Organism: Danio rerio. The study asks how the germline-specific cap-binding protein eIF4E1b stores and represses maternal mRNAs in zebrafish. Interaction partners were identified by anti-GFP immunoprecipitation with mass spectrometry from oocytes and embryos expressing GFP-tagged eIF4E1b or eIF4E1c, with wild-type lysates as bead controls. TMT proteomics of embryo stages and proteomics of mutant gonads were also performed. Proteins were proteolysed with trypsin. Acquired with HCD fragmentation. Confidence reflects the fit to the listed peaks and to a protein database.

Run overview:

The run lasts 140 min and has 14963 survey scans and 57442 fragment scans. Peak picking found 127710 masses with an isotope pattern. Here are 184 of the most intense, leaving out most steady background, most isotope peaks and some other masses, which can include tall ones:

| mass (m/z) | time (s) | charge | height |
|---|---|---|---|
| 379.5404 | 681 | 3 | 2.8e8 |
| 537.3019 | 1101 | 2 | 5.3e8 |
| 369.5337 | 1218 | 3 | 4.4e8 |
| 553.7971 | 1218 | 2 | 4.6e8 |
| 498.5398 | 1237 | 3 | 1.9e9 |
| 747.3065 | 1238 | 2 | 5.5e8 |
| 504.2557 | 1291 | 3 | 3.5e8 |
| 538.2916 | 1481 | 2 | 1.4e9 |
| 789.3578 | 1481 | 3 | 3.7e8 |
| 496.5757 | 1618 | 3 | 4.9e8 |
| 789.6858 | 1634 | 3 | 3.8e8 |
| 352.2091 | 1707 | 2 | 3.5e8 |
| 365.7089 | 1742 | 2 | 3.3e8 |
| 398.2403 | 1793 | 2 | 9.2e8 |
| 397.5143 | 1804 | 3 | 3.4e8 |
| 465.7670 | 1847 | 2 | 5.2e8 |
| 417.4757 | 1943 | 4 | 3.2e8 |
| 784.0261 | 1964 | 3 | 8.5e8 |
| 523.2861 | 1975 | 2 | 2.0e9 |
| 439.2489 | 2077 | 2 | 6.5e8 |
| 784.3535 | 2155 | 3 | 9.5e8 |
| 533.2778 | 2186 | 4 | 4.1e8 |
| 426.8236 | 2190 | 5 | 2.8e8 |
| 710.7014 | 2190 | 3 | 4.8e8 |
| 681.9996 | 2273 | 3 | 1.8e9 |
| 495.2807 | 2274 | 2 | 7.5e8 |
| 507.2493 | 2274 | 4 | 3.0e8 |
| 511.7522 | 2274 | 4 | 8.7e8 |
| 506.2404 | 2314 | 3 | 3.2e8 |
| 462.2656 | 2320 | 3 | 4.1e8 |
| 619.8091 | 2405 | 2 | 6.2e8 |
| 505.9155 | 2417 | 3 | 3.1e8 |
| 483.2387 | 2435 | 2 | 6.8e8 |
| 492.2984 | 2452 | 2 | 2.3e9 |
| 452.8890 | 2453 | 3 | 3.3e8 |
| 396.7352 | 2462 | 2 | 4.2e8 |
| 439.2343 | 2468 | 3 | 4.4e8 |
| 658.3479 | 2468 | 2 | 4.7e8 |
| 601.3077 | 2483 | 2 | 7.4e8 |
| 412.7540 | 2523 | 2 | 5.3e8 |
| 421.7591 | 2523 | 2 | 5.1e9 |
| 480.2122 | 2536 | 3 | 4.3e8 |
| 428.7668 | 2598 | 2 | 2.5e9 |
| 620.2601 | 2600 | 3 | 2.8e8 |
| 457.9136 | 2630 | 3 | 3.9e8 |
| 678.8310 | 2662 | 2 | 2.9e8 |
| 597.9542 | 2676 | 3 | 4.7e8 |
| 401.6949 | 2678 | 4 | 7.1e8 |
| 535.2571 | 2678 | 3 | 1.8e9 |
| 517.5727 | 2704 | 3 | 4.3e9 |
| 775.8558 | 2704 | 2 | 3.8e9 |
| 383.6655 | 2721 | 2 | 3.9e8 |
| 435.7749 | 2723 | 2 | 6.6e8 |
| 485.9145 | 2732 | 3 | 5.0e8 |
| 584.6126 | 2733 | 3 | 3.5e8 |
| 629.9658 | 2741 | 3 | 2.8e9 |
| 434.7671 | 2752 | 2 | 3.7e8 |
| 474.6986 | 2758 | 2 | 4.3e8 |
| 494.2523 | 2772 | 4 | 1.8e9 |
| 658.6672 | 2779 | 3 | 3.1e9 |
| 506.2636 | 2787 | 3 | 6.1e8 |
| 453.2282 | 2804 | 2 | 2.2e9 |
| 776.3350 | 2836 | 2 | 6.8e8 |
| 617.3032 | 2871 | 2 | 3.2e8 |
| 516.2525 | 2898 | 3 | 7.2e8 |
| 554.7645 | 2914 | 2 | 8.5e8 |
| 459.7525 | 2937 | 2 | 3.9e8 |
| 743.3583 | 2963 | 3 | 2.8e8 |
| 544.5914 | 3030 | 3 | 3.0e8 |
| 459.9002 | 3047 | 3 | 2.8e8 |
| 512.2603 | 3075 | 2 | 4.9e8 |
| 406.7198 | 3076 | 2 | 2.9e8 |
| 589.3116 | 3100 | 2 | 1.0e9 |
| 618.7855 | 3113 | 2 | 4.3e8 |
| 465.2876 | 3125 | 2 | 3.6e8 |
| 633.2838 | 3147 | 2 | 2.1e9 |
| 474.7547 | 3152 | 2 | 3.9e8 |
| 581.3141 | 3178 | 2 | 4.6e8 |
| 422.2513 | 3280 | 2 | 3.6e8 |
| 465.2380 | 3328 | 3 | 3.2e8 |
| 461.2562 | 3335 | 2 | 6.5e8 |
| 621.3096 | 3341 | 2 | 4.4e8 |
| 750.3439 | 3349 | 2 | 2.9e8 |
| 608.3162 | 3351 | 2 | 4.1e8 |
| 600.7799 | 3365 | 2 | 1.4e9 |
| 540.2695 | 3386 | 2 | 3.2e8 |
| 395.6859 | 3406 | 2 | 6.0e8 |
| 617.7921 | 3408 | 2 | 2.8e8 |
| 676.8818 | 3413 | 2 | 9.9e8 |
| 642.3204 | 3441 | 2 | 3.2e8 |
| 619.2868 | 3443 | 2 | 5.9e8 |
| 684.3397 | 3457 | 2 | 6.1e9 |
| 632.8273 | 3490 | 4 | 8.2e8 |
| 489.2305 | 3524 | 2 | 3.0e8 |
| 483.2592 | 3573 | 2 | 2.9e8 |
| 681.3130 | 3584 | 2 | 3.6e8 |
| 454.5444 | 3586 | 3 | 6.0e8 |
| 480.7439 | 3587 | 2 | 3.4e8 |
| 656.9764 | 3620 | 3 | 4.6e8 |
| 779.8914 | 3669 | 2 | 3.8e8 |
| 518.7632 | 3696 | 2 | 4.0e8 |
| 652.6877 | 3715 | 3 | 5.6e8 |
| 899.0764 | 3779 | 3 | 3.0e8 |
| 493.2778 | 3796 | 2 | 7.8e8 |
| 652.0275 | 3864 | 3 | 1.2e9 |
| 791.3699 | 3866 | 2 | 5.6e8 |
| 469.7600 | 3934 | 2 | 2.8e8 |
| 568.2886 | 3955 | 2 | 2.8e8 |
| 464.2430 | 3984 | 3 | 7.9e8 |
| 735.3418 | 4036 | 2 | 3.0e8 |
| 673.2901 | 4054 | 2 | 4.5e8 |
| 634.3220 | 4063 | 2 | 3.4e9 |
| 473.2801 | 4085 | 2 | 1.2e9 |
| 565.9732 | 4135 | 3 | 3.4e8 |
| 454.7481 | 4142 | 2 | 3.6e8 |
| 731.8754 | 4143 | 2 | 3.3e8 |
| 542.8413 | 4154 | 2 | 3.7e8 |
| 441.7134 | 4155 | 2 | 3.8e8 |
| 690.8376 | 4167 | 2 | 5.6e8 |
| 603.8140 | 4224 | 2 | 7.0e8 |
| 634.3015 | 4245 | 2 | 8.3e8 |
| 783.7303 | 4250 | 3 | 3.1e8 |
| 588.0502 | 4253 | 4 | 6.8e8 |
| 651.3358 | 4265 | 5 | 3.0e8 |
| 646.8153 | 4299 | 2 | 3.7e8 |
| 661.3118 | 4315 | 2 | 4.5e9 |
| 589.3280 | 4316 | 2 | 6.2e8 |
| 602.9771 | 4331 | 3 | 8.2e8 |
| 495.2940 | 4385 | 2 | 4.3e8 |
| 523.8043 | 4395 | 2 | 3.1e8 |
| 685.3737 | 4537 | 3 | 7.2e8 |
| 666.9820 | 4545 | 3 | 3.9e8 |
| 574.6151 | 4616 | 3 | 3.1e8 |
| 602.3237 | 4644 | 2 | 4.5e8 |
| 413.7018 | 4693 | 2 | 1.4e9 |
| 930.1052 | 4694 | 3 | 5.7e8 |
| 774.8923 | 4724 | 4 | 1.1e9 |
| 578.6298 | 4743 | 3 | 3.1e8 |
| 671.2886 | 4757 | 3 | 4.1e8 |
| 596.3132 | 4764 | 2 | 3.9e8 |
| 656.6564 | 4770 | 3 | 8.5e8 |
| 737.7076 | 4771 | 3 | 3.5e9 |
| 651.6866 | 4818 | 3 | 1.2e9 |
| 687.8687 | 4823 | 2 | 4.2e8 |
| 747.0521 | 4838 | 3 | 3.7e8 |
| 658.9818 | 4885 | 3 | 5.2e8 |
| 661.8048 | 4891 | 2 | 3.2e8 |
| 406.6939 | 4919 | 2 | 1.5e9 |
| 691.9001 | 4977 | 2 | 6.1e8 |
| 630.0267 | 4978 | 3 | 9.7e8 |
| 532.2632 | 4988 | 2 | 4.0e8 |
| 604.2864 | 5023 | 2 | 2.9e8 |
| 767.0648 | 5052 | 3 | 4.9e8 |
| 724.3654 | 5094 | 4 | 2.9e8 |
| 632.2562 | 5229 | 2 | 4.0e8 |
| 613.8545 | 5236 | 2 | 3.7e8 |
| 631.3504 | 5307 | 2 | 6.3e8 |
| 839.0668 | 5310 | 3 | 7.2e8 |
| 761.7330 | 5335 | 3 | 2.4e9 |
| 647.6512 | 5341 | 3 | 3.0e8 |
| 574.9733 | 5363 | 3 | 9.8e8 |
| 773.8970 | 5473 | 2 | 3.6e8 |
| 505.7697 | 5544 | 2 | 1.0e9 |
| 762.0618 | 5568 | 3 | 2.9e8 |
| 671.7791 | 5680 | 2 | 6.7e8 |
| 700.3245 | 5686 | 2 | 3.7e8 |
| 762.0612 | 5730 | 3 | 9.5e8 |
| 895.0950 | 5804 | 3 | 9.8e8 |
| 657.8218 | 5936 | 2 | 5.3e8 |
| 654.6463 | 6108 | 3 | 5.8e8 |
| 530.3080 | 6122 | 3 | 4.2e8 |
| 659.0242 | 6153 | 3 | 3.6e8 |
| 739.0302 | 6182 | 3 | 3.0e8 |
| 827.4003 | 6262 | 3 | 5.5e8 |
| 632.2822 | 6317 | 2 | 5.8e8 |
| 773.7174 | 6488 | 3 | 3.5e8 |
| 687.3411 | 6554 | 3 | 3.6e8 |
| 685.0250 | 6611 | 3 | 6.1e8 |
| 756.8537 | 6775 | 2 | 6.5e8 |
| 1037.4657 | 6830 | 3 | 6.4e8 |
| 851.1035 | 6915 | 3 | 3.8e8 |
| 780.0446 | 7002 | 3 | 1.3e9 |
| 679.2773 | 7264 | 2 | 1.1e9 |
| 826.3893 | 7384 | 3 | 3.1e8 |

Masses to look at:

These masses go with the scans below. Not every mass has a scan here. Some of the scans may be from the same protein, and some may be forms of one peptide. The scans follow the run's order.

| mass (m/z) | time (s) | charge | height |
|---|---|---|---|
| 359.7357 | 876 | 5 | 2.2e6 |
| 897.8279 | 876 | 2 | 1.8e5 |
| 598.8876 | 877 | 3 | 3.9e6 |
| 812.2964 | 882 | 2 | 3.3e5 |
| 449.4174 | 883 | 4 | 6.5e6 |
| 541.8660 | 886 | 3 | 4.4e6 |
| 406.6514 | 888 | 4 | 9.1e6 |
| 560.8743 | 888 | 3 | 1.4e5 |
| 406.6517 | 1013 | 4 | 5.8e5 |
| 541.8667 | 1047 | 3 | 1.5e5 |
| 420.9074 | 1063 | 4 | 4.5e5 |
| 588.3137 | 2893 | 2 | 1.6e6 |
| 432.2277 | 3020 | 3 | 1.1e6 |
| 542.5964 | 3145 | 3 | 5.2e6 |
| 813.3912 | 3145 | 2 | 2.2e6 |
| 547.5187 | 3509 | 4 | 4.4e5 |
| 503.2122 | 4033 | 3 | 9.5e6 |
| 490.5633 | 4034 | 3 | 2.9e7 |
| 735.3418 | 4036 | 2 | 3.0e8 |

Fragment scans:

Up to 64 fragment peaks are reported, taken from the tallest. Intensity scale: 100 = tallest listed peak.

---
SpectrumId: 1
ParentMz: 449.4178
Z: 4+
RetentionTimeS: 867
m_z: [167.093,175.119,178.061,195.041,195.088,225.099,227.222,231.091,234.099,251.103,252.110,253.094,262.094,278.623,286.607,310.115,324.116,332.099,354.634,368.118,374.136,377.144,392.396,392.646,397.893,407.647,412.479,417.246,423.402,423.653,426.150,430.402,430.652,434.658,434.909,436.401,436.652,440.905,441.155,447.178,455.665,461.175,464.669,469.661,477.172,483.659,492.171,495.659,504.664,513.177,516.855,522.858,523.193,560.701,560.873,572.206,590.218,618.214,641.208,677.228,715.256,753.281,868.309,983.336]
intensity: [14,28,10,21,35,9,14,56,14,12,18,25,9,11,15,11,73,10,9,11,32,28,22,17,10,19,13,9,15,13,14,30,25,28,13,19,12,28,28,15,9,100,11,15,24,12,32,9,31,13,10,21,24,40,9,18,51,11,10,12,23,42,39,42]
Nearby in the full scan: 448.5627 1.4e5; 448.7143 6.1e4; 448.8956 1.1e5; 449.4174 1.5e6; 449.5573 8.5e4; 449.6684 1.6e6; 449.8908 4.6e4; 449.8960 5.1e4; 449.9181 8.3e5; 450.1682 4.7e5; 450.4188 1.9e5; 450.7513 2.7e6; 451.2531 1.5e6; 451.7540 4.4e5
Peak assignments:
167.093,internal-GH-CO
175.119,y1
195.088,internal-GH
225.099,internal-HD-CO
231.091,y3^2+
252.110,internal-GGH
253.094,internal-HD
286.607,y4-H2O^2+
310.115,internal-GHD
324.116,y2
368.118,internal-DHD
374.136,y8^3+
377.144,y5^2+
392.396,y12^4+
392.646,y12^4+ M+1
412.479,y9^3+
434.658,y6^2+
455.665,b9-NH3^2+
461.175,y3
477.172,y11^3+
483.659,y7-NH3^2+
492.171,y7^2+
513.177,b10-NH3^2+
522.858,y12^3+
523.193,y12^3+ M+1
560.701,y8^2+
560.873,y14^3+
572.206,y4-H2O
590.218,y4
618.214,y9^2+
715.256,y11^2+
753.281,y5
868.309,y6
983.336,y7
Peptide: NGGHGHDHDDYEHC[+45.9877]R (prob. 0.90)

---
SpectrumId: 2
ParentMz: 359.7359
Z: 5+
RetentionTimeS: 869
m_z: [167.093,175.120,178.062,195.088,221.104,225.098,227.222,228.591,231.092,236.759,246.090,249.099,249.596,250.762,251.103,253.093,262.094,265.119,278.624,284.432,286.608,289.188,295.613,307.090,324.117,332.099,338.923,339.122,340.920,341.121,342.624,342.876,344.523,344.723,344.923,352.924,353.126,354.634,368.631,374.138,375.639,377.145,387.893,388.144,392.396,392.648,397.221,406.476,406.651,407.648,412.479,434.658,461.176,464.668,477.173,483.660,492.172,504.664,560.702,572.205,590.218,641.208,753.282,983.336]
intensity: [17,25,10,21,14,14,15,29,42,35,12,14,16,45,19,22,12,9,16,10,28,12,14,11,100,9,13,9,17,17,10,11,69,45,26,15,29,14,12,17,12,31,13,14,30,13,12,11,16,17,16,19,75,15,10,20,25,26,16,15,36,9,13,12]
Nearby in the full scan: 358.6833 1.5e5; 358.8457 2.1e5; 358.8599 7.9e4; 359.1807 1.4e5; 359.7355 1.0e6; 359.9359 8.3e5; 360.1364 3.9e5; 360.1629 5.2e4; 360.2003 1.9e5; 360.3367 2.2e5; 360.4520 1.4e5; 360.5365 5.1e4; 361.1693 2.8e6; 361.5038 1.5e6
Same neutral mass as scan 1, at another charge and at about the same time. Recurring here: scan 1's y5^2+, y6^2+, y7, y7^2+, y8^2+, y8^3+, y9^3+ and y11^3+.
Peak assignments:
175.120,y1
231.092,y3^2+
286.608,y4-H2O^2+
295.613,y4^2+
307.090,y2-NH3
324.117,y2
368.631,y5-NH3^2+
374.138,y8^3+
377.145,y5^2+
412.479,y9^3+
434.658,y6^2+
461.176,y3
477.173,y11^3+
483.660,y7-NH3^2+
492.172,y7^2+
560.702,y8^2+
572.205,y4-H2O
590.218,y4
753.282,y5
983.336,y7
Peptide: NGGHGHDHDDYEHC[+45.9877]R (prob. 0.90)

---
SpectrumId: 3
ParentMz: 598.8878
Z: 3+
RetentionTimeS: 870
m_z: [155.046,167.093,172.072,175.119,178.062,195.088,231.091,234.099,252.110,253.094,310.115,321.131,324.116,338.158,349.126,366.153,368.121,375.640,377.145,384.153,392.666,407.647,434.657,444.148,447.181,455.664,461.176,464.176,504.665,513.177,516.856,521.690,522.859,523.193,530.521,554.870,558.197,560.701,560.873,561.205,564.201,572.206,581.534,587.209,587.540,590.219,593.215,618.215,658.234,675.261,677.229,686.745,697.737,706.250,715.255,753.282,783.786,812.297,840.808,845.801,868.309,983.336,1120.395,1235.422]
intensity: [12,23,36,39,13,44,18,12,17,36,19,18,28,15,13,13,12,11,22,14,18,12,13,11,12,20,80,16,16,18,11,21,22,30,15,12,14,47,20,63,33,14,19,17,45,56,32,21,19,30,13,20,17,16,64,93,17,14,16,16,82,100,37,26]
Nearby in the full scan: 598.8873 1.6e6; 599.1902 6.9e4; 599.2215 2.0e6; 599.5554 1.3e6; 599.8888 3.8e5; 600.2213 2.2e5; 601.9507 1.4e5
Same neutral mass as scan 1, in a different charge state and at about the same time. Recurring here: that scan's y6, y6^2+, y7, y8^2+, y9^2+, y11^2+, y12^3+ and y14^3+.
Peak assignments:
155.046,b2-NH3
167.093,internal-GH-CO
172.072,b2
175.119,y1
195.088,internal-GH
231.091,y3^2+
252.110,internal-GGH
253.094,internal-HD
310.115,internal-GHD
324.116,y2
338.158,a4
349.126,b4-NH3
366.153,b4
368.121,internal-DHD
377.145,y5^2+
434.657,y6^2+
444.148,y3-NH3
455.664,b9-NH3^2+
461.176,y3
464.176,b9^2+
513.177,b10-NH3^2+
521.690,b10^2+
522.859,y12^3+
523.193,y12^3+ M+1
560.701,y8^2+
560.873,y14^3+
561.205,y8^2+ M+1
572.206,y4-H2O
590.219,y4
593.215,precursor-NH3^3+
618.215,y9^2+
658.234,b7-NH3
675.261,b7
686.745,y10^2+
706.250,y11-H2O^2+
715.255,y11^2+
753.282,y5
783.786,y12^2+
812.297,y13^2+
840.808,y14^2+
868.309,y6
983.336,y7
1120.395,y8
1235.422,y9
Peptide: NGGHGHDHDDYEHC[+45.9877]R (prob. 0.90)

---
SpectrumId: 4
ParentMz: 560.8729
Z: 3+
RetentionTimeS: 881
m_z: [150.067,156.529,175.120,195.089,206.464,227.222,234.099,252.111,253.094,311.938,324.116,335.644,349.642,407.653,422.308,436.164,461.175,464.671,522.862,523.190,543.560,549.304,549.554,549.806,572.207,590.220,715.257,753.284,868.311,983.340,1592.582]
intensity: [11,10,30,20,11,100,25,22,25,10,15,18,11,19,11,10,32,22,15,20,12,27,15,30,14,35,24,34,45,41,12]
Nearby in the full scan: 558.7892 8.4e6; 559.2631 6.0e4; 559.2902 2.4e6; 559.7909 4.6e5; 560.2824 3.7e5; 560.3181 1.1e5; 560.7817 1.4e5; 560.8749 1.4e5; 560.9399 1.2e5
Compared with scan 3, the neutral mass is about 114.04 Da lighter. Shared peaks include that scan's y2, y3, y4, y5, y6, y7, y11^2+ and y12^3+. Moved by the same mass, divided by the ion's charge: scan 3's b4 to 252.111 (b3 here), b10^2+ to 464.671 (b9^2+ here).
Peak assignments:
175.120,y1
195.089,internal-GH
234.099,b3-H2O
252.111,b3
253.094,internal-HD
324.116,y2
349.642,b7^2+
461.175,y3
464.671,b9^2+
522.862,y12^3+
572.207,y4-H2O
590.220,y4
715.257,y11^2+
753.284,y5
868.311,y6
983.340,y7
Peptide: GGHGHDHDDYEHC[+45.9877]R (prob. 0.90)

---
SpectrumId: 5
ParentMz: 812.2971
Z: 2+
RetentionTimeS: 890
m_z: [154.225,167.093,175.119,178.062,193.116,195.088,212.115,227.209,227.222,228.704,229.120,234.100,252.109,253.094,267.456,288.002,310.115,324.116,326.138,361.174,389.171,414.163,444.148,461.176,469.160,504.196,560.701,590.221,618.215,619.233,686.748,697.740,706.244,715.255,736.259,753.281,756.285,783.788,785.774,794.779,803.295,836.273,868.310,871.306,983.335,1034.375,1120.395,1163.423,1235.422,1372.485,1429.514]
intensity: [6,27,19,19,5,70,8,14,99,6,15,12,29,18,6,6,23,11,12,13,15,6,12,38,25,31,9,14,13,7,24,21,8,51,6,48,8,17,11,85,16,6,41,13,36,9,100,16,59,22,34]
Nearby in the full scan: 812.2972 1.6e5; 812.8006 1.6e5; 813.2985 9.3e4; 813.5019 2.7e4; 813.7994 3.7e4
Compared with scan 4, this peptide measures about 57.02 Da lighter. The peaks in common include scan 4's y1, y2, y3, y4, y5, y6, y7 and y11^2+. Moved by the same mass: scan 4's b3 to 195.088 (b2 here).
Peak assignments:
167.093,a2
175.119,y1
195.088,b2
234.100,b3-H2O
252.109,b3
253.094,internal-HD
310.115,internal-GHD
324.116,y2
361.174,a4
389.171,b4
444.148,y3-NH3
461.176,y3
504.196,b5
560.701,y8^2+
590.221,y4
618.215,y9^2+
686.748,y10^2+
706.244,y11-H2O^2+
715.255,y11^2+
736.259,y5-NH3
753.281,y5
756.285,b7
783.788,y12^2+
803.295,precursor-H2O^2+
868.310,y6
871.306,b8
983.335,y7
1034.375,b9
1120.395,y8
1163.423,b10
1235.422,y9
1372.485,y10
1429.514,y11
Peptide: GHGHDHDDYEHC[+45.9877]R (prob. 0.90)

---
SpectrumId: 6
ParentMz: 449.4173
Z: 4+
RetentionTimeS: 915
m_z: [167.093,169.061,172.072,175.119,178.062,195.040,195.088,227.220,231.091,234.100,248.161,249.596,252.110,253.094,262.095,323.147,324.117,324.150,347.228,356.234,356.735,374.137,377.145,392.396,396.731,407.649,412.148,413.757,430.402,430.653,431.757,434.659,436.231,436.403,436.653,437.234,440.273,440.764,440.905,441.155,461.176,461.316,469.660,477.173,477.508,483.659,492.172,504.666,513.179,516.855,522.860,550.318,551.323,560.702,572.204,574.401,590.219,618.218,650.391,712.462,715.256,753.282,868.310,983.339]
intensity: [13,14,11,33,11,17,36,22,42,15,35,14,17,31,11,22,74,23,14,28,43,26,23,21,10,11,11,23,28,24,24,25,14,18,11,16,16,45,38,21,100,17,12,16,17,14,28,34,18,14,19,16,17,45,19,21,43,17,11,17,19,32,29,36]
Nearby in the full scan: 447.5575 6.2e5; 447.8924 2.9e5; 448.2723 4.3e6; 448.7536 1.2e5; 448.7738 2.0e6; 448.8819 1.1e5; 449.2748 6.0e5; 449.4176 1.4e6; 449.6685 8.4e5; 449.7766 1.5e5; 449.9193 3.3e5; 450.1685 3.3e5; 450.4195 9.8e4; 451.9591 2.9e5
The same neutral mass as scan 3, in a different charge state. The peaks in common include that scan's y5^2+, y6, y6^2+, y7, y8^2+, y9^2+, y11^2+ and y12^3+.
Peak assignments:
167.093,internal-GH-CO
172.072,b2
175.119,y1
195.088,internal-GH
231.091,y3^2+
252.110,internal-GGH
253.094,internal-HD
324.117,y2
374.137,y8^3+
377.145,y5^2+
392.396,y12^4+
434.659,y6^2+
461.176,y3
477.173,y11^3+
477.508,y11^3+ M+1
483.659,y7-NH3^2+
492.172,y7^2+
513.179,b10-NH3^2+
522.860,y12^3+
560.702,y8^2+
572.204,y4-H2O
590.219,y4
618.218,y9^2+
715.256,y11^2+
753.282,y5
868.310,y6
983.339,y7
Peptide: NGGHGHDHDDYEHC[+45.9877]R (prob. 0.90)

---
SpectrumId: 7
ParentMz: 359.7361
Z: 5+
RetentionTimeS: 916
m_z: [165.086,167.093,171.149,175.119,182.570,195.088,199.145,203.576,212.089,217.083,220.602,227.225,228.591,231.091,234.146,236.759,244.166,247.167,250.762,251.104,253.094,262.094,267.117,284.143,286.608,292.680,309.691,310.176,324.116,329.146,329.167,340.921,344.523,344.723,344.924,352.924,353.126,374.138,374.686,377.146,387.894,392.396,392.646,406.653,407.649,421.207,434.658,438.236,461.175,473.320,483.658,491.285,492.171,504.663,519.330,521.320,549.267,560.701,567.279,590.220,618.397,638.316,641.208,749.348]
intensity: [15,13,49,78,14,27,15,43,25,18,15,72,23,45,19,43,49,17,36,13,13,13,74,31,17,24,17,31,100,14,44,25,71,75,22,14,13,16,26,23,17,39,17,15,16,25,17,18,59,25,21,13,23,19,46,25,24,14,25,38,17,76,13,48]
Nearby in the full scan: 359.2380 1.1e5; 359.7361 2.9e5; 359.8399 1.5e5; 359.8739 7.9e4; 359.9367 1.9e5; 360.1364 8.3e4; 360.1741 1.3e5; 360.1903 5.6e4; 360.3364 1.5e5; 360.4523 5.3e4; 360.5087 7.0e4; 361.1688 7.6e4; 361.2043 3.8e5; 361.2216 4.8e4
Same precursor as scan 2. The peaks in common include that scan's y3, y3^2+, y4, y5^2+, y6^2+, y7^2+, y8^2+ and y8^3+.
Peak assignments:
175.119,y1
203.576,b5-NH3^2+
212.089,b5^2+
231.091,y3^2+
286.608,y4-H2O^2+
324.116,y2
374.138,y8^3+
377.146,y5^2+
434.658,y6^2+
461.175,y3
483.658,y7-NH3^2+
492.171,y7^2+
560.701,y8^2+
590.220,y4
Peptide: NGGHGHDHDDYEHC[+45.9877]R (prob. 0.90)

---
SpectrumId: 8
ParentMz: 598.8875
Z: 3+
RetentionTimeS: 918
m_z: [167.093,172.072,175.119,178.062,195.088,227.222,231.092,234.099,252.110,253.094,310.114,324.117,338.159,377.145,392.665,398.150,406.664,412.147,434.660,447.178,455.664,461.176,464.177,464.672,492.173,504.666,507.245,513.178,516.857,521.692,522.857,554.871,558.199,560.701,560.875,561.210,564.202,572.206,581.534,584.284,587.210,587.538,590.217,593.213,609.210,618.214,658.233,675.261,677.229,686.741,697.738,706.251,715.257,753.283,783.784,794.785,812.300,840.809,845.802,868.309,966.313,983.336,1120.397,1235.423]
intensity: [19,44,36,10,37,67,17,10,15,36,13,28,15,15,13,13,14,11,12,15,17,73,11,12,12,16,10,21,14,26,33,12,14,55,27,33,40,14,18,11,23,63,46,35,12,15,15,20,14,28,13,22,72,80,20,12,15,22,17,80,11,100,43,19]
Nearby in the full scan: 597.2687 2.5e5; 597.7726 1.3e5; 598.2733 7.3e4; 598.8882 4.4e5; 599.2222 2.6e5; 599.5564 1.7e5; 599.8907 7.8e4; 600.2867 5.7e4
The same neutral mass as scan 6, at another charge and at about the same time. Recurring here: that scan's y6, y6^2+, y7, y7^2+, y8^2+, y9^2+, y11^2+ and y12^3+.
Peak assignments:
167.093,internal-GH-CO
172.072,b2
175.119,y1
195.088,internal-GH
231.092,y3^2+
252.110,internal-GGH
253.094,internal-HD
310.114,internal-GHD
324.117,y2
377.145,y5^2+
398.150,b8-NH3^2+
406.664,b8^2+
434.660,y6^2+
447.178,internal-HGHD
455.664,b9-NH3^2+
461.176,y3
464.177,b9^2+
492.173,y7^2+
513.178,b10-NH3^2+
521.692,b10^2+
522.857,y12^3+
560.701,y8^2+
560.875,y14^3+
561.210,y14^3+ M+1
572.206,y4-H2O
590.217,y4
593.213,precursor-NH3^3+
609.210,y9-H2O^2+
618.214,y9^2+
658.233,b7-NH3
675.261,b7
686.741,y10^2+
706.251,y11-H2O^2+
715.257,y11^2+
753.283,y5
783.784,y12^2+
812.300,y13^2+
840.809,y14^2+
868.309,y6
966.313,y7-NH3
983.336,y7
1120.397,y8
1235.423,y9
Peptide: NGGHGHDHDDYEHC[+45.9877]R (prob. 0.90)

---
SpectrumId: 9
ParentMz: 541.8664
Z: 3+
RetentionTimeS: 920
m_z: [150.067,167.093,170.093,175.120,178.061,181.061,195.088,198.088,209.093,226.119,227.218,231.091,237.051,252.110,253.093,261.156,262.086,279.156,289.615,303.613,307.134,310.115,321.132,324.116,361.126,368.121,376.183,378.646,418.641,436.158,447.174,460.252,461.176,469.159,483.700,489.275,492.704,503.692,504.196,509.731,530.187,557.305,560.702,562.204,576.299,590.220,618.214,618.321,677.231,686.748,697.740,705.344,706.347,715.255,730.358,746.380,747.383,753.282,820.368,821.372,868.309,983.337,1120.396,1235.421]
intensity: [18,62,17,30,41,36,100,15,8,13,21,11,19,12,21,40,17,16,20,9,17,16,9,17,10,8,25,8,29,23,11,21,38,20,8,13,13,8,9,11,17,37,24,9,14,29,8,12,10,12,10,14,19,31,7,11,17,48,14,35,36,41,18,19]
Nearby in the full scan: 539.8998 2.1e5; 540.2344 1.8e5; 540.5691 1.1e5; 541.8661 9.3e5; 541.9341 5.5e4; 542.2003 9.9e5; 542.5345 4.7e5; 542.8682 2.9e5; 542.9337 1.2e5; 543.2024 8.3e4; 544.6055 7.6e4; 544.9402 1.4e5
The same neutral mass as scan 5, in a different charge state and at about the same time. Shared peaks include scan 5's y6, y7, y8, y8^2+, y9, y9^2+, y10^2+ and y11^2+.
Peak assignments:
167.093,a2
175.120,y1
195.088,b2
231.091,y3^2+
252.110,b3
253.093,internal-HD
310.115,internal-GHD
321.132,b6^2+
324.116,y2
368.121,internal-DHD
378.646,b7^2+
436.158,b8^2+
447.174,internal-HGHD
461.176,y3
504.196,b5
560.702,y8^2+
590.220,y4
618.214,y9^2+
686.748,y10^2+
715.255,y11^2+
753.282,y5
868.309,y6
983.337,y7
1120.396,y8
1235.421,y9
Peptide: GHGHDHDDYEHC[+45.9877]R (prob. 0.90)

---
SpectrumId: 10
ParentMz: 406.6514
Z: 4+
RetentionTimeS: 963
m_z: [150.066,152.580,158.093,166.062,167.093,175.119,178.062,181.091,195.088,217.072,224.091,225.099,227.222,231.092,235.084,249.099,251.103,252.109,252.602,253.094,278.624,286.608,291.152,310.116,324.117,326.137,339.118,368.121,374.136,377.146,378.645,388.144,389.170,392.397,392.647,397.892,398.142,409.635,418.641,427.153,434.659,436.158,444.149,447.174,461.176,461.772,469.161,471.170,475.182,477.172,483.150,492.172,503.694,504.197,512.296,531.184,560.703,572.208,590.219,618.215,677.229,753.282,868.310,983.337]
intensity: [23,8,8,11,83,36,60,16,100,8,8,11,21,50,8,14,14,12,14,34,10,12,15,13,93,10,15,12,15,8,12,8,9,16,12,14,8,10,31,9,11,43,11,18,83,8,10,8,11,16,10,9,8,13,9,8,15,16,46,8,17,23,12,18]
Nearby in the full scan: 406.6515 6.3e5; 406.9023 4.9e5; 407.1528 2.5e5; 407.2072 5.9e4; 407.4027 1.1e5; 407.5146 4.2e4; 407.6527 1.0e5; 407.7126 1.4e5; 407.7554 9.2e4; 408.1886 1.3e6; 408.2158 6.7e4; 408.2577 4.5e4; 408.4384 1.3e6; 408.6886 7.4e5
The same neutral mass as scan 9, at another charge. The peaks in common include scan 9's y3, y3^2+, y4, y5, y6, y7, y8^2+ and y9^2+.
Peak assignments:
158.093,y1-NH3
167.093,a2
175.119,y1
195.088,b2
225.099,internal-HD-CO
231.092,y3^2+
252.109,b3
252.602,b5^2+
253.094,internal-HD
286.608,y4-H2O^2+
310.116,internal-GHD
324.117,y2
368.121,internal-DHD
374.136,y8^3+
377.146,y5^2+
378.645,b7^2+
389.170,b4
392.397,y12^4+
392.647,y12^4+ M+1
427.153,b8-H2O^2+
434.659,y6^2+
436.158,b8^2+
444.149,y3-NH3
447.174,internal-HGHD
461.176,y3
477.172,y11^3+
483.150,internal-DHDD
492.172,y7^2+
504.197,b5
531.184,internal-HDDY
560.703,y8^2+
572.208,y4-H2O
590.219,y4
618.215,y9^2+
753.282,y5
868.310,y6
983.337,y7
Peptide: GHGHDHDDYEHC[+45.9877]R (prob. 0.90)

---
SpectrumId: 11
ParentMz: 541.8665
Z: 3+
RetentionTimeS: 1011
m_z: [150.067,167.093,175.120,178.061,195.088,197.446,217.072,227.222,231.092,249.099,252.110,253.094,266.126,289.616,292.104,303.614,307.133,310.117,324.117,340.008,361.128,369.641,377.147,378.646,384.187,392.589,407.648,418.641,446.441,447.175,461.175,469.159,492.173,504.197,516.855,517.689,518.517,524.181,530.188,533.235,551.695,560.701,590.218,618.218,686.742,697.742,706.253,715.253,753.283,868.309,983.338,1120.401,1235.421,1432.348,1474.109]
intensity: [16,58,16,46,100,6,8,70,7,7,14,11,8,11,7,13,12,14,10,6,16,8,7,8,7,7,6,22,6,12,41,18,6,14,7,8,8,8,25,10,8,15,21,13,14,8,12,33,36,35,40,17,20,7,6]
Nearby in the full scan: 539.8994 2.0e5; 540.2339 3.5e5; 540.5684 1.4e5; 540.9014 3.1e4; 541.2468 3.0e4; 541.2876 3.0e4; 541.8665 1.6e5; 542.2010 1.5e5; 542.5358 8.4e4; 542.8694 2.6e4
The same precursor as scan 9, but 2 min later. The peaks in common include that scan's y6, y7, y8, y8^2+, y9, y9^2+, y10^2+ and y11^2+.
Peak assignments:
167.093,a2
175.120,y1
195.088,b2
231.092,y3^2+
252.110,b3
253.094,internal-HD
310.117,internal-GHD
324.117,y2
369.641,b7-H2O^2+
377.147,y5^2+
378.646,b7^2+
447.175,internal-HGHD
461.175,y3
492.173,y7^2+
504.197,b5
517.689,b9^2+
551.695,y8-H2O^2+
560.701,y8^2+
590.218,y4
618.218,y9^2+
686.742,y10^2+
706.253,y11-H2O^2+
715.253,y11^2+
753.283,y5
868.309,y6
983.338,y7
1120.401,y8
1235.421,y9
Peptide: GHGHDHDDYEHC[+45.9877]R (prob. 0.90)

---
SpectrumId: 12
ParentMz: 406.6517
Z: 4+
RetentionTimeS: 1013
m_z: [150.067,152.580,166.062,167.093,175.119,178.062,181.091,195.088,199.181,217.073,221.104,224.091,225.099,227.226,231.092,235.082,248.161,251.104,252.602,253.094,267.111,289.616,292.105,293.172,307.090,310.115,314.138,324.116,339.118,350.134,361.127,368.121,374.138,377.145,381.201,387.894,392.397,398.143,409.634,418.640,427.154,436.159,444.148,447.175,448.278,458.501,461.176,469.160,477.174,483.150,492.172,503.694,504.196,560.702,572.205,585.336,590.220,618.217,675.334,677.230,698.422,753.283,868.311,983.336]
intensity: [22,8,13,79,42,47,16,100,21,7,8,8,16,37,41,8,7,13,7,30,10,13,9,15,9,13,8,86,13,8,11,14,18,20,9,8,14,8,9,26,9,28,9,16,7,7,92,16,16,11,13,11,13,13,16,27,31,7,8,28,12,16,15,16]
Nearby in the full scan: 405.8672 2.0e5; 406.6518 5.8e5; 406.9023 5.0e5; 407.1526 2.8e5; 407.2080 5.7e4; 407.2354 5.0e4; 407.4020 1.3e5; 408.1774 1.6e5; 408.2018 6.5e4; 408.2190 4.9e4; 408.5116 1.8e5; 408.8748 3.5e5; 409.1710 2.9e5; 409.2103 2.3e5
Same neutral mass as scan 11, in a different charge state and at about the same time. Shared peaks include scan 11's y4, y5, y5^2+, y6, y7, y7^2+, y8^2+ and y9^2+.
Peak assignments:
167.093,a2
175.119,y1
195.088,b2
225.099,internal-HD-CO
231.092,y3^2+
252.602,b5^2+
253.094,internal-HD
267.111,internal-EH
307.090,y2-NH3
310.115,internal-GHD
324.116,y2
368.121,internal-DHD
374.138,y8^3+
377.145,y5^2+
392.397,y12^4+
427.154,b8-H2O^2+
436.159,b8^2+
444.148,y3-NH3
447.175,internal-HGHD
461.176,y3
477.174,y11^3+
483.150,internal-DHDD
492.172,y7^2+
504.196,b5
560.702,y8^2+
572.205,y4-H2O
590.220,y4
618.217,y9^2+
753.283,y5
868.311,y6
983.336,y7
Peptide: GHGHDHDDYEHC[+45.9877]R (prob. 0.90)

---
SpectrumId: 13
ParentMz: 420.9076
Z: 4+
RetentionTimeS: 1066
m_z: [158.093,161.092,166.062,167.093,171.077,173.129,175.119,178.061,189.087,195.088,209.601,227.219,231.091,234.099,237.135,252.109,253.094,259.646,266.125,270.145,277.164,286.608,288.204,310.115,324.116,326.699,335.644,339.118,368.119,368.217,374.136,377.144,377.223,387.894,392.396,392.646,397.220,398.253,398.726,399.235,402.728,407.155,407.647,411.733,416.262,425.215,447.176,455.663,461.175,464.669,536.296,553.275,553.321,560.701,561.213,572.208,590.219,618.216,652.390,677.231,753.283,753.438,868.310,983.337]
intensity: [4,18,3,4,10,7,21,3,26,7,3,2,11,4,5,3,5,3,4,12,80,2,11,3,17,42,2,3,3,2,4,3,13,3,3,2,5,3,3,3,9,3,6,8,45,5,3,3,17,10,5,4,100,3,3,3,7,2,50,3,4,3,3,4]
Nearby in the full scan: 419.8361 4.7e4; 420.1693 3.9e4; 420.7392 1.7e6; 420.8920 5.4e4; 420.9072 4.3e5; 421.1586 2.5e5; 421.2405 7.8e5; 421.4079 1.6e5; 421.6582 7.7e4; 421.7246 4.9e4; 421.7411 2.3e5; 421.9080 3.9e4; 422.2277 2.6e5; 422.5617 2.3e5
Same neutral mass as scan 4, in a different charge state, but 3 min later. Shared peaks include that scan's b9^2+, y1, y2, y3, y4, y5, y6 and y7.
Peak assignments:
158.093,y1-NH3
175.119,y1
231.091,y3^2+
234.099,b3-H2O
252.109,b3
286.608,y4-H2O^2+
310.115,b9^3+
324.116,y2
368.119,internal-DHD
374.136,y8^3+
377.144,y5^2+
392.396,y12^4+
392.646,y12^4+ M+1
407.155,b8^2+
447.176,internal-HGHD
455.663,b9-H2O^2+
461.175,y3
464.669,b9^2+
560.701,y8^2+
561.213,b6
572.208,y4-H2O
590.219,y4
618.216,y9^2+
753.283,y5
868.310,y6
983.337,y7
Peptide: GGHGHDHDDYEHC[+45.9877]R (prob. 0.90)

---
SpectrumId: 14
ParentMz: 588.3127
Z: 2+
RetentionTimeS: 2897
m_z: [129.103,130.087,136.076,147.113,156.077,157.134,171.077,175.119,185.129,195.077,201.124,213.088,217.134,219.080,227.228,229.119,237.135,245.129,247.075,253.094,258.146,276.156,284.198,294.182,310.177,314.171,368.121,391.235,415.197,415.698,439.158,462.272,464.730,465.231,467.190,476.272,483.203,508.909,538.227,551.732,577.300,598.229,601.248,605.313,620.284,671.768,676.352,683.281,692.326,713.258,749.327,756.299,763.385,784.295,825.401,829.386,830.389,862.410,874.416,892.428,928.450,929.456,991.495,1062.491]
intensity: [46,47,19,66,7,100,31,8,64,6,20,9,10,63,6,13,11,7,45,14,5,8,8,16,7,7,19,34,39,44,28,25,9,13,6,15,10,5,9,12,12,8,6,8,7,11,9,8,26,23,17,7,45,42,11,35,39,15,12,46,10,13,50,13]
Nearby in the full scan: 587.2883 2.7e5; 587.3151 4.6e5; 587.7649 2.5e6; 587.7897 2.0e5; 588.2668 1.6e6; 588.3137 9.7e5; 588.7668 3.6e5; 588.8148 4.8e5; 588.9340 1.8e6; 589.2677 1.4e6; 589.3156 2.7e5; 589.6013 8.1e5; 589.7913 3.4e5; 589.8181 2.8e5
Peak assignments:
129.103,y1-H2O
130.087,y1-NH3
147.113,y1
157.134,a2
185.129,b2
258.146,y2-H2O
276.156,y2
284.198,b3
476.272,y4
605.313,y5
676.352,y6
763.385,y7
874.416,y8-H2O
892.428,y8
991.495,y9
Peptide: AIVESAESLEK (prob. 0.99)
Likely interfering peptide: DMVHDDAPFK, charge 2, m/z 587.76; its peaks: b2 247.075, y2 294.182, y3 391.235, y4 462.272, b4 483.203, y5 577.300, b5 598.229, y6 692.326, b6 713.258, b7 784.295, y7 829.386, y8 928.450

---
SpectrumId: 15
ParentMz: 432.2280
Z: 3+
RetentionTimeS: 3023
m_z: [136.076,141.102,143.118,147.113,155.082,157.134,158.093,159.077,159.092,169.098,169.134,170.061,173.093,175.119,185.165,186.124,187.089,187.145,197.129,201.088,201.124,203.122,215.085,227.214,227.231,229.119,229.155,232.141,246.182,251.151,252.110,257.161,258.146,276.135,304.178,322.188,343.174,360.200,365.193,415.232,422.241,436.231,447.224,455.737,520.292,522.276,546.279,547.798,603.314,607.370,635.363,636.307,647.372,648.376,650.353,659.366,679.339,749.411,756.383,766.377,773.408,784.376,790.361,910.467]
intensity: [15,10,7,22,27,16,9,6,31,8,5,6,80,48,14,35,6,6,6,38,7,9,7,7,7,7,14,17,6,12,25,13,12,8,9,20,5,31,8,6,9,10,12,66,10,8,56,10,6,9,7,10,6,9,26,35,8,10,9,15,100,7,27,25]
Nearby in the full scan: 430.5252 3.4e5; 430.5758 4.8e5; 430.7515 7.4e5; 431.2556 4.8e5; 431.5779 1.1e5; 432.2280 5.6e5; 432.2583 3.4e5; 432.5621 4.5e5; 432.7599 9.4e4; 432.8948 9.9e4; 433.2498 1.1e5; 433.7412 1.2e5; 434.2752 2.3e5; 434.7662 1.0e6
Peak assignments:
158.093,y1-NH3
159.092,immonium W
173.093,a2
175.119,y1
201.088,b2
232.141,y2
251.151,internal-LH
252.110,internal-HN
322.188,internal-ALH
343.174,y3-NH3
360.200,y3
365.193,internal-LHN
436.231,internal-ALHN
447.224,y7-NH3^2+
455.737,y7^2+
546.279,y4
547.798,y9^2+
603.314,y10-H2O^2+
636.307,b6
659.366,y5
756.383,y6-NH3
773.408,y6
910.467,y7
Peptide: AEALHNIWQGR (prob. 0.99)

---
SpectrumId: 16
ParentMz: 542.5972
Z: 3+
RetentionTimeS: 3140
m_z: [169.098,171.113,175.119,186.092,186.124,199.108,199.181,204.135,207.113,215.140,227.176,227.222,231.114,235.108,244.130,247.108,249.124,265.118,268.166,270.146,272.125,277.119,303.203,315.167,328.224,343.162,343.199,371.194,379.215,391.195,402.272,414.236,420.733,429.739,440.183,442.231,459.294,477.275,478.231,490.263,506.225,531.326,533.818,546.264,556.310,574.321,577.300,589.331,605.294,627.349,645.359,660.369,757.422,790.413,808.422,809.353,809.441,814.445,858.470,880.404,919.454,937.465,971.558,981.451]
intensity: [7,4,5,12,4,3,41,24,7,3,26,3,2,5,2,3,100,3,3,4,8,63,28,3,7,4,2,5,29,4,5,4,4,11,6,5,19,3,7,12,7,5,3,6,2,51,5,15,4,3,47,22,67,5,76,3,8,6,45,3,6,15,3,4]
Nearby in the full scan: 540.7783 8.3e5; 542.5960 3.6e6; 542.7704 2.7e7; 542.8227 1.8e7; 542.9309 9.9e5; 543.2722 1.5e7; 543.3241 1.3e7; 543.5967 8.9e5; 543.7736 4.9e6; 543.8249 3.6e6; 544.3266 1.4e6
Peak assignments:
175.119,y1
531.326,y5
546.264,b5
660.369,y6
880.404,y8
981.451,y9
Peptide: RSTNSVTAC[+45.9877]EGSVLR (prob. 0.90)
Likely interfering peptide: LITPAVVSER, charge 2, m/z 542.82; its peaks: b2 227.176, b3 328.224, y3 391.195, y4 490.263, y5 589.331, y7 757.422, y8 858.470, y9 971.558

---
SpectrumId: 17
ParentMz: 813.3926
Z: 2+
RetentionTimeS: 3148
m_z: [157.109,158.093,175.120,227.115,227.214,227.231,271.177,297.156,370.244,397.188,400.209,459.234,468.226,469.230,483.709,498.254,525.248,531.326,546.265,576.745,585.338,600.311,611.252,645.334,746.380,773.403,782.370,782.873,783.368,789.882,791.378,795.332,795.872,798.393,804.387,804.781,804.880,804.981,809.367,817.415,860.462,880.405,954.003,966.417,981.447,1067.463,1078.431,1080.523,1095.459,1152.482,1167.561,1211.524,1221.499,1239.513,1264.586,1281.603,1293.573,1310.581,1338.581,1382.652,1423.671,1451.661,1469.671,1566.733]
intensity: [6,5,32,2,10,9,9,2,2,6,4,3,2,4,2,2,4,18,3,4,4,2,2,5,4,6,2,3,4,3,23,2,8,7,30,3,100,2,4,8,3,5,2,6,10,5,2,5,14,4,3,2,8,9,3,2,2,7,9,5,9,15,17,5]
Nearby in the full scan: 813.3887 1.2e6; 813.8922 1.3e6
The same neutral mass as scan 16, in a different charge state and at about the same time. Recurring here: scan 16's b5, y1, y5, y8 and y9.
Peak assignments:
157.109,y1-H2O
158.093,y1-NH3
175.120,y1
227.115,b2-NH3
271.177,y2-NH3
370.244,y3-NH3
400.209,b8-H2O^2+
459.234,b4
483.709,b9^2+
531.326,y5
546.265,b5
576.745,b11^2+
611.252,b12-H2O^2+
645.334,b6
746.380,b7
804.387,precursor-H2O^2+
804.880,precursor-NH3^2+
809.367,y7
817.415,b8
880.405,y8
966.417,b9
981.447,y9
1067.463,a10
1078.431,b10-NH3
1080.523,y10
1095.459,b10
1152.482,b11
1167.561,y11
1211.524,a12
1221.499,b12-H2O
1239.513,b12
1281.603,y12
1310.581,a13
1338.581,b13
1382.652,y13
1423.671,a14
1451.661,b14
1469.671,y14
Peptide: RSTNSVTAC[+45.9877]EGSVLR (prob. 0.90)

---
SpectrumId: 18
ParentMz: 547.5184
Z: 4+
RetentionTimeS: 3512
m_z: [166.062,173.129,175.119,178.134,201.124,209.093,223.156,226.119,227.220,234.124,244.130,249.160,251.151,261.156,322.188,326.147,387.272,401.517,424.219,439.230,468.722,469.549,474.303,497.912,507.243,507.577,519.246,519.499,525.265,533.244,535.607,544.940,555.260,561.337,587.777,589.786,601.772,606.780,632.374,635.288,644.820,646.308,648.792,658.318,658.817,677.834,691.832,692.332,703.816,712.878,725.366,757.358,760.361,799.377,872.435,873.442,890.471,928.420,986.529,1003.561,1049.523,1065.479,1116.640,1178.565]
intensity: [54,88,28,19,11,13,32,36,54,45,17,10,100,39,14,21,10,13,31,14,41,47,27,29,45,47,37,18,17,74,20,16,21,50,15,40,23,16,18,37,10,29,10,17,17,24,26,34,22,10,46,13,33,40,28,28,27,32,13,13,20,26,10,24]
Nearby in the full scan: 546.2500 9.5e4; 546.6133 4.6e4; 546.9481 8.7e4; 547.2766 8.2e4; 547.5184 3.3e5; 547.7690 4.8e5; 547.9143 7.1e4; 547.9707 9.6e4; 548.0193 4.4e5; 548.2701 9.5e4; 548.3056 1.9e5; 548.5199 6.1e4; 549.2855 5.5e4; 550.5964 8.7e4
Peak assignments:
223.156,a2
244.130,y2-NH3
251.151,b2
261.156,y2
322.188,b3
424.219,y3
507.243,b13^3+
507.577,b13^3+ M+1
519.246,y17^4+
519.499,y17^4+ M+1
525.265,b9^2+
544.940,b14^3+
555.260,y4
589.786,b10^2+
646.308,y16^3+
658.318,b11^2+
658.817,b11^2+ M+1
725.366,y6
760.361,b13^2+
872.435,y7
873.442,y7 M+1
1049.523,b9
1178.565,b10
Peptide: LHAMRPEVDEHFGLMYNK (prob. 0.99)

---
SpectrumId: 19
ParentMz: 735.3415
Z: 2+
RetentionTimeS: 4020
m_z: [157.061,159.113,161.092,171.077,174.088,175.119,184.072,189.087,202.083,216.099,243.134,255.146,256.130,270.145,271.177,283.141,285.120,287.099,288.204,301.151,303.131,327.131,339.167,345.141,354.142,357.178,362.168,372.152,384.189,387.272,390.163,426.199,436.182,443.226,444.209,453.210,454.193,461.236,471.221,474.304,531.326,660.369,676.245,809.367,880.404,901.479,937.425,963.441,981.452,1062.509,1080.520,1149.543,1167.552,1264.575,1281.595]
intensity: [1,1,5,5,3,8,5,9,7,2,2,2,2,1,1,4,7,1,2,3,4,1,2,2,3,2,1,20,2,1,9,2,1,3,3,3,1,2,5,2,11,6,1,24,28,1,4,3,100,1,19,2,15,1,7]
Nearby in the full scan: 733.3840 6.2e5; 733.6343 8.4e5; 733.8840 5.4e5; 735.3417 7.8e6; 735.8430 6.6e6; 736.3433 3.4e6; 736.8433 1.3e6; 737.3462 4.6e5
Against scan 16, this peptide measures about 156.10 Da lighter. The peaks in common include that scan's y1, y5, y6, y8 and y9. Moved by the same mass: that scan's b5 to 390.163 (b4 here).
Peak assignments:
161.092,a2
171.077,b2-H2O
174.088,internal-NS-CO
175.119,y1
184.072,internal-NS-H2O
189.087,b2
202.083,internal-NS
216.099,internal-TN
271.177,y2-NH3
283.141,internal-NSV-H2O
285.120,b3-H2O
288.204,y2
301.151,internal-NSV
303.131,b3
362.168,a4
372.152,b4-H2O
387.272,y3
390.163,b4
471.221,b5-H2O
474.304,y4
531.326,y5
660.369,y6
809.367,y7
880.404,y8
963.441,y9-H2O
981.452,y9
1062.509,y10-H2O
1080.520,y10
1149.543,y11-H2O
1167.552,y11
1264.575,y12-NH3
1281.595,y12
Peptide: STNSVTAC[+45.9877]EGSVLR (prob. 0.90)

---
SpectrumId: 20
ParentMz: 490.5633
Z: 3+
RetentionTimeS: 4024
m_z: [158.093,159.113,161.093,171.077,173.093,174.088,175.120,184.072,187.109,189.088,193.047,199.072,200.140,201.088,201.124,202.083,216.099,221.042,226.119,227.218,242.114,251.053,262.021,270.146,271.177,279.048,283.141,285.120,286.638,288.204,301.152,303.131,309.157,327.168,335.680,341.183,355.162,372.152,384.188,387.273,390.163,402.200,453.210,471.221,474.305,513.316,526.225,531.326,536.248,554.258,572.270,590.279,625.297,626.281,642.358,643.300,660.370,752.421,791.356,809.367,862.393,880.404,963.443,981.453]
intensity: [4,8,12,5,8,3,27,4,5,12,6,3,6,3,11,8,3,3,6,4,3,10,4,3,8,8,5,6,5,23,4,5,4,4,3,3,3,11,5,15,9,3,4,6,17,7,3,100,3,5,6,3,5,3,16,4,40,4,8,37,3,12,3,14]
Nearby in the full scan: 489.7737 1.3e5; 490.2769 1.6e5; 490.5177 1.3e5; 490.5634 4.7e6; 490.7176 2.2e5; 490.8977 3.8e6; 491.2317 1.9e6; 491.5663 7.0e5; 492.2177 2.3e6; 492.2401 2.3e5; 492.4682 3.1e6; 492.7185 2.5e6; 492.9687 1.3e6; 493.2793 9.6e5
The same neutral mass as scan 19, at another charge and at about the same time. Shared peaks include scan 19's y2, y3, y4, y5, y6, y7, y8 and y9.
Peak assignments:
158.093,y1-NH3
159.113,internal-SV-CO
161.093,a2
171.077,b2-H2O
173.093,internal-TA
174.088,internal-NS-CO
175.120,y1
184.072,internal-NS-H2O
187.109,internal-SV
189.088,b2
193.047,internal-AC[+45.9877]-CO
201.124,internal-VT
202.083,internal-NS
216.099,internal-TN
221.042,internal-AC[+45.9877]
251.053,internal-C[+45.9877]E-CO
271.177,y2-NH3
279.048,internal-C[+45.9877]E
283.141,internal-NSV-H2O
285.120,b3-H2O
288.204,y2
301.152,internal-NSV
303.131,b3
372.152,b4-H2O
387.273,y3
390.163,b4
402.200,internal-TNSV
471.221,b5-H2O
474.305,y4
513.316,y5-H2O
531.326,y5
572.270,b6-H2O
590.279,b6
642.358,y6-H2O
643.300,b7-H2O
660.370,y6
791.356,y7-H2O
809.367,y7
862.393,y8-H2O
880.404,y8
963.443,y9-H2O
981.453,y9
Peptide: STNSVTAC[+45.9877]EGSVLR (prob. 0.90)

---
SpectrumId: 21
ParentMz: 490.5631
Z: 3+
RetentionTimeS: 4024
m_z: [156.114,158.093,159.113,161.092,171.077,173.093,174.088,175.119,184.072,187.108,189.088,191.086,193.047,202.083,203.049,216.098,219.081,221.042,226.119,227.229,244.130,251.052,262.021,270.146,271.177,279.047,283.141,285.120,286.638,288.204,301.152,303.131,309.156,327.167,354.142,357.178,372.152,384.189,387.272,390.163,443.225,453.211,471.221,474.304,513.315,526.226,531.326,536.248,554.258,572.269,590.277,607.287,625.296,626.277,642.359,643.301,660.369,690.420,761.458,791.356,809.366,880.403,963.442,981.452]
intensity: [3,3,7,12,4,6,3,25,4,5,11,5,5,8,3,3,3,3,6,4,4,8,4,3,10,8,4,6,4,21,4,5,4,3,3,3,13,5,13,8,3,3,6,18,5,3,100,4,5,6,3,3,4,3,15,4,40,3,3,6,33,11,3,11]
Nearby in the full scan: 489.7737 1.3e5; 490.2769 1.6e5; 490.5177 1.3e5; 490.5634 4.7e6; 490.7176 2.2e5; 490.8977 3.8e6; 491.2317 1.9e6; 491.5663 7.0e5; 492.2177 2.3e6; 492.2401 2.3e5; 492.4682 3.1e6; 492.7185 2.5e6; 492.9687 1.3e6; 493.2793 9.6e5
Same precursor as scan 20 and at about the same time. Shared peaks include that scan's y2, y3, y4, y5, y6, y7, y8 and y9.
Peak assignments:
158.093,y1-NH3
159.113,internal-SV-CO
161.092,a2
171.077,b2-H2O
173.093,internal-TA
174.088,internal-NS-CO
175.119,y1
184.072,internal-NS-H2O
187.108,internal-SV
189.088,b2
193.047,internal-AC[+45.9877]-CO
202.083,internal-NS
216.098,internal-TN
221.042,internal-AC[+45.9877]
226.119,internal-GSV-H2O
244.130,internal-GSV
251.052,internal-C[+45.9877]E-CO
271.177,y2-NH3
279.047,internal-C[+45.9877]E
283.141,internal-NSV-H2O
285.120,b3-H2O
288.204,y2
301.152,internal-NSV
303.131,b3
372.152,b4-H2O
387.272,y3
390.163,b4
471.221,b5-H2O
474.304,y4
513.315,y5-H2O
531.326,y5
572.269,b6-H2O
590.277,b6
642.359,y6-H2O
643.301,b7-H2O
660.369,y6
791.356,y7-H2O
809.366,y7
880.403,y8
963.442,y9-H2O
981.452,y9
Peptide: STNSVTAC[+45.9877]EGSVLR (prob. 0.90)

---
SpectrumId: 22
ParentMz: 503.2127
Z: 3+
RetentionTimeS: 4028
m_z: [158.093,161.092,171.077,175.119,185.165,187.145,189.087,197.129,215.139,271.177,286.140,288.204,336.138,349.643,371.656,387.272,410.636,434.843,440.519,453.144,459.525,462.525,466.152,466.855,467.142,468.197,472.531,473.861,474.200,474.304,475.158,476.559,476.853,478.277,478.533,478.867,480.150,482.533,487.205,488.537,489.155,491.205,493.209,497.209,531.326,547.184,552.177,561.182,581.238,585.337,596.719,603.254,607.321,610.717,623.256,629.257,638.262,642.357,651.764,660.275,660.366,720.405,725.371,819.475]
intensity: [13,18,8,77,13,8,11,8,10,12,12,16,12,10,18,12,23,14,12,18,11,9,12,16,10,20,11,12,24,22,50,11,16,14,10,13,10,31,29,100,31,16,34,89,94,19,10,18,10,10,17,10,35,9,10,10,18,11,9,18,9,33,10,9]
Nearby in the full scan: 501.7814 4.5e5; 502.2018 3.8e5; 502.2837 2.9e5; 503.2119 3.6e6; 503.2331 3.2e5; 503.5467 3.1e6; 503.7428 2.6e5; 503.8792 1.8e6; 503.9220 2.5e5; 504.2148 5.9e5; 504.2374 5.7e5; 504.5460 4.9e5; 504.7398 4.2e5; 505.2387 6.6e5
Peak assignments:
158.093,y1-NH3
161.092,a2
171.077,b2-H2O
175.119,y1
189.087,b2
271.177,y2-NH3
288.204,y2
387.272,y3
440.519,y12^3+
474.200,y13^3+
474.304,y4
497.209,precursor-H2O^3+
531.326,y5
603.254,y11^2+
651.764,y12-NH3^2+
660.275,y12^2+
Peptide: STNSVTAC(+45.99)EGSVLR with a calcium ion in place of two protons (+37.947 Da) (unlocalised) (prob. 0.40) or something unlisted (prob. 0.60)

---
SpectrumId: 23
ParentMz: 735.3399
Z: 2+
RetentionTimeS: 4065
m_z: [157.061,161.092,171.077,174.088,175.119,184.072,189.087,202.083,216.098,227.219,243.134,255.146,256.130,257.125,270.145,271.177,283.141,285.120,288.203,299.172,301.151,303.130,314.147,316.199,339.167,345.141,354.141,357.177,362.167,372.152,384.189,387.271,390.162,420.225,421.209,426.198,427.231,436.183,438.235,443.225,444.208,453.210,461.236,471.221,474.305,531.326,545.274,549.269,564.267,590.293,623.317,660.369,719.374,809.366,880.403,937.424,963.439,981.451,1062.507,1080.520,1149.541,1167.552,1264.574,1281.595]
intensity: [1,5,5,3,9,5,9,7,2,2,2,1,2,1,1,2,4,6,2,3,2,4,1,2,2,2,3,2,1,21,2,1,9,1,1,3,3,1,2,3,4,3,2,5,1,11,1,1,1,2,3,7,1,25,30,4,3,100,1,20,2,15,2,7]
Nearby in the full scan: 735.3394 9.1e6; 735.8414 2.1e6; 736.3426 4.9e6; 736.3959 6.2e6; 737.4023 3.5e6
The same neutral mass as scan 21, at another charge. Shared peaks include that scan's y2, y3, y4, y5, y6, y7, y8 and y9.
Peak assignments:
161.092,a2
171.077,b2-H2O
174.088,internal-NS-CO
175.119,y1
184.072,internal-NS-H2O
189.087,b2
202.083,internal-NS
216.098,internal-TN
271.177,y2-NH3
283.141,internal-NSV-H2O
285.120,b3-H2O
288.203,y2
301.151,internal-NSV
303.130,b3
362.167,a4
372.152,b4-H2O
387.271,y3
390.162,b4
471.221,b5-H2O
474.305,y4
531.326,y5
660.369,y6
809.366,y7
880.403,y8
963.439,y9-H2O
981.451,y9
1062.507,y10-H2O
1080.520,y10
1149.541,y11-H2O
1167.552,y11
1264.574,y12-NH3
1281.595,y12
Peptide: STNSVTAC[+45.9877]EGSVLR (prob. 0.90)

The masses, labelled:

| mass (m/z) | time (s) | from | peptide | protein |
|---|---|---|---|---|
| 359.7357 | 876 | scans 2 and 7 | NGGHGHDHDDYEHC[+45.9877]R | DKEY-240E12.6-001 |
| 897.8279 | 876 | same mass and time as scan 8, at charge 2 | NGGHGHDHDDYEHC[+45.9877]R | DKEY-240E12.6-001 |
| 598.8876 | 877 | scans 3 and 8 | NGGHGHDHDDYEHC[+45.9877]R | DKEY-240E12.6-001 |
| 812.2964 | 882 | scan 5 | GHGHDHDDYEHC[+45.9877]R | DKEY-240E12.6-001 |
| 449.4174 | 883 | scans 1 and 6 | NGGHGHDHDDYEHC[+45.9877]R | DKEY-240E12.6-001 |
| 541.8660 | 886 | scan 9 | GHGHDHDDYEHC[+45.9877]R | DKEY-240E12.6-001 |
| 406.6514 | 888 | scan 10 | GHGHDHDDYEHC[+45.9877]R | DKEY-240E12.6-001 |
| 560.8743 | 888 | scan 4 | GGHGHDHDDYEHC[+45.9877]R | DKEY-240E12.6-001 |
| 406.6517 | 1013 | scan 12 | GHGHDHDDYEHC[+45.9877]R | DKEY-240E12.6-001 |
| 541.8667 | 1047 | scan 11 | GHGHDHDDYEHC[+45.9877]R | DKEY-240E12.6-001 |
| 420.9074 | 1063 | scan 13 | GGHGHDHDDYEHC[+45.9877]R | DKEY-240E12.6-001 |
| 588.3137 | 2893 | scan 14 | AIVESAESLEK | zgc:55781 |
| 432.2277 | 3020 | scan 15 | AEALHNIWQGR | zgc:55781 |
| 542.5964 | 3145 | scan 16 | RSTNSVTAC[+45.9877]EGSVLR | DKEY-240E12.6-001 |
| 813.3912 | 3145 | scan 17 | RSTNSVTAC[+45.9877]EGSVLR | DKEY-240E12.6-001 |
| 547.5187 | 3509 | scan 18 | LHAMRPEVDEHFGLMYNK | scarb2a |
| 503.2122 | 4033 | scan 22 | STNSVTAC(+45.99)EGSVLR plus a calcium ion in place of two protons (+37.947 Da), site not determined (only a guess) | DKEY-240E12.6-001, if the peptide is right |
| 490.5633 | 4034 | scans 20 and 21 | STNSVTAC[+45.9877]EGSVLR | DKEY-240E12.6-001 |
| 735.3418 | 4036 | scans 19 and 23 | STNSVTAC[+45.9877]EGSVLR | DKEY-240E12.6-001 |

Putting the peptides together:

- Scans 1, 2, 3, 4, 5, 6, 7, 8, 9, 10, 11, 12, 13, 16, 17, 19, 20, 21 and 23: 5 peptides of Novel galactose binding lectin domain containing protein (DKEY-240E12.6-001, A3KQB8). These scans cover residues 22-51 of its 139 residues. Scan 22 may belong here too.
- Scans 14 and 15: 2 peptides of UPF0415 protein C7orf25 homolog (zgc:55781, Q803H0). These scans cover residues 74-84 and 124-134 of its 427 residues.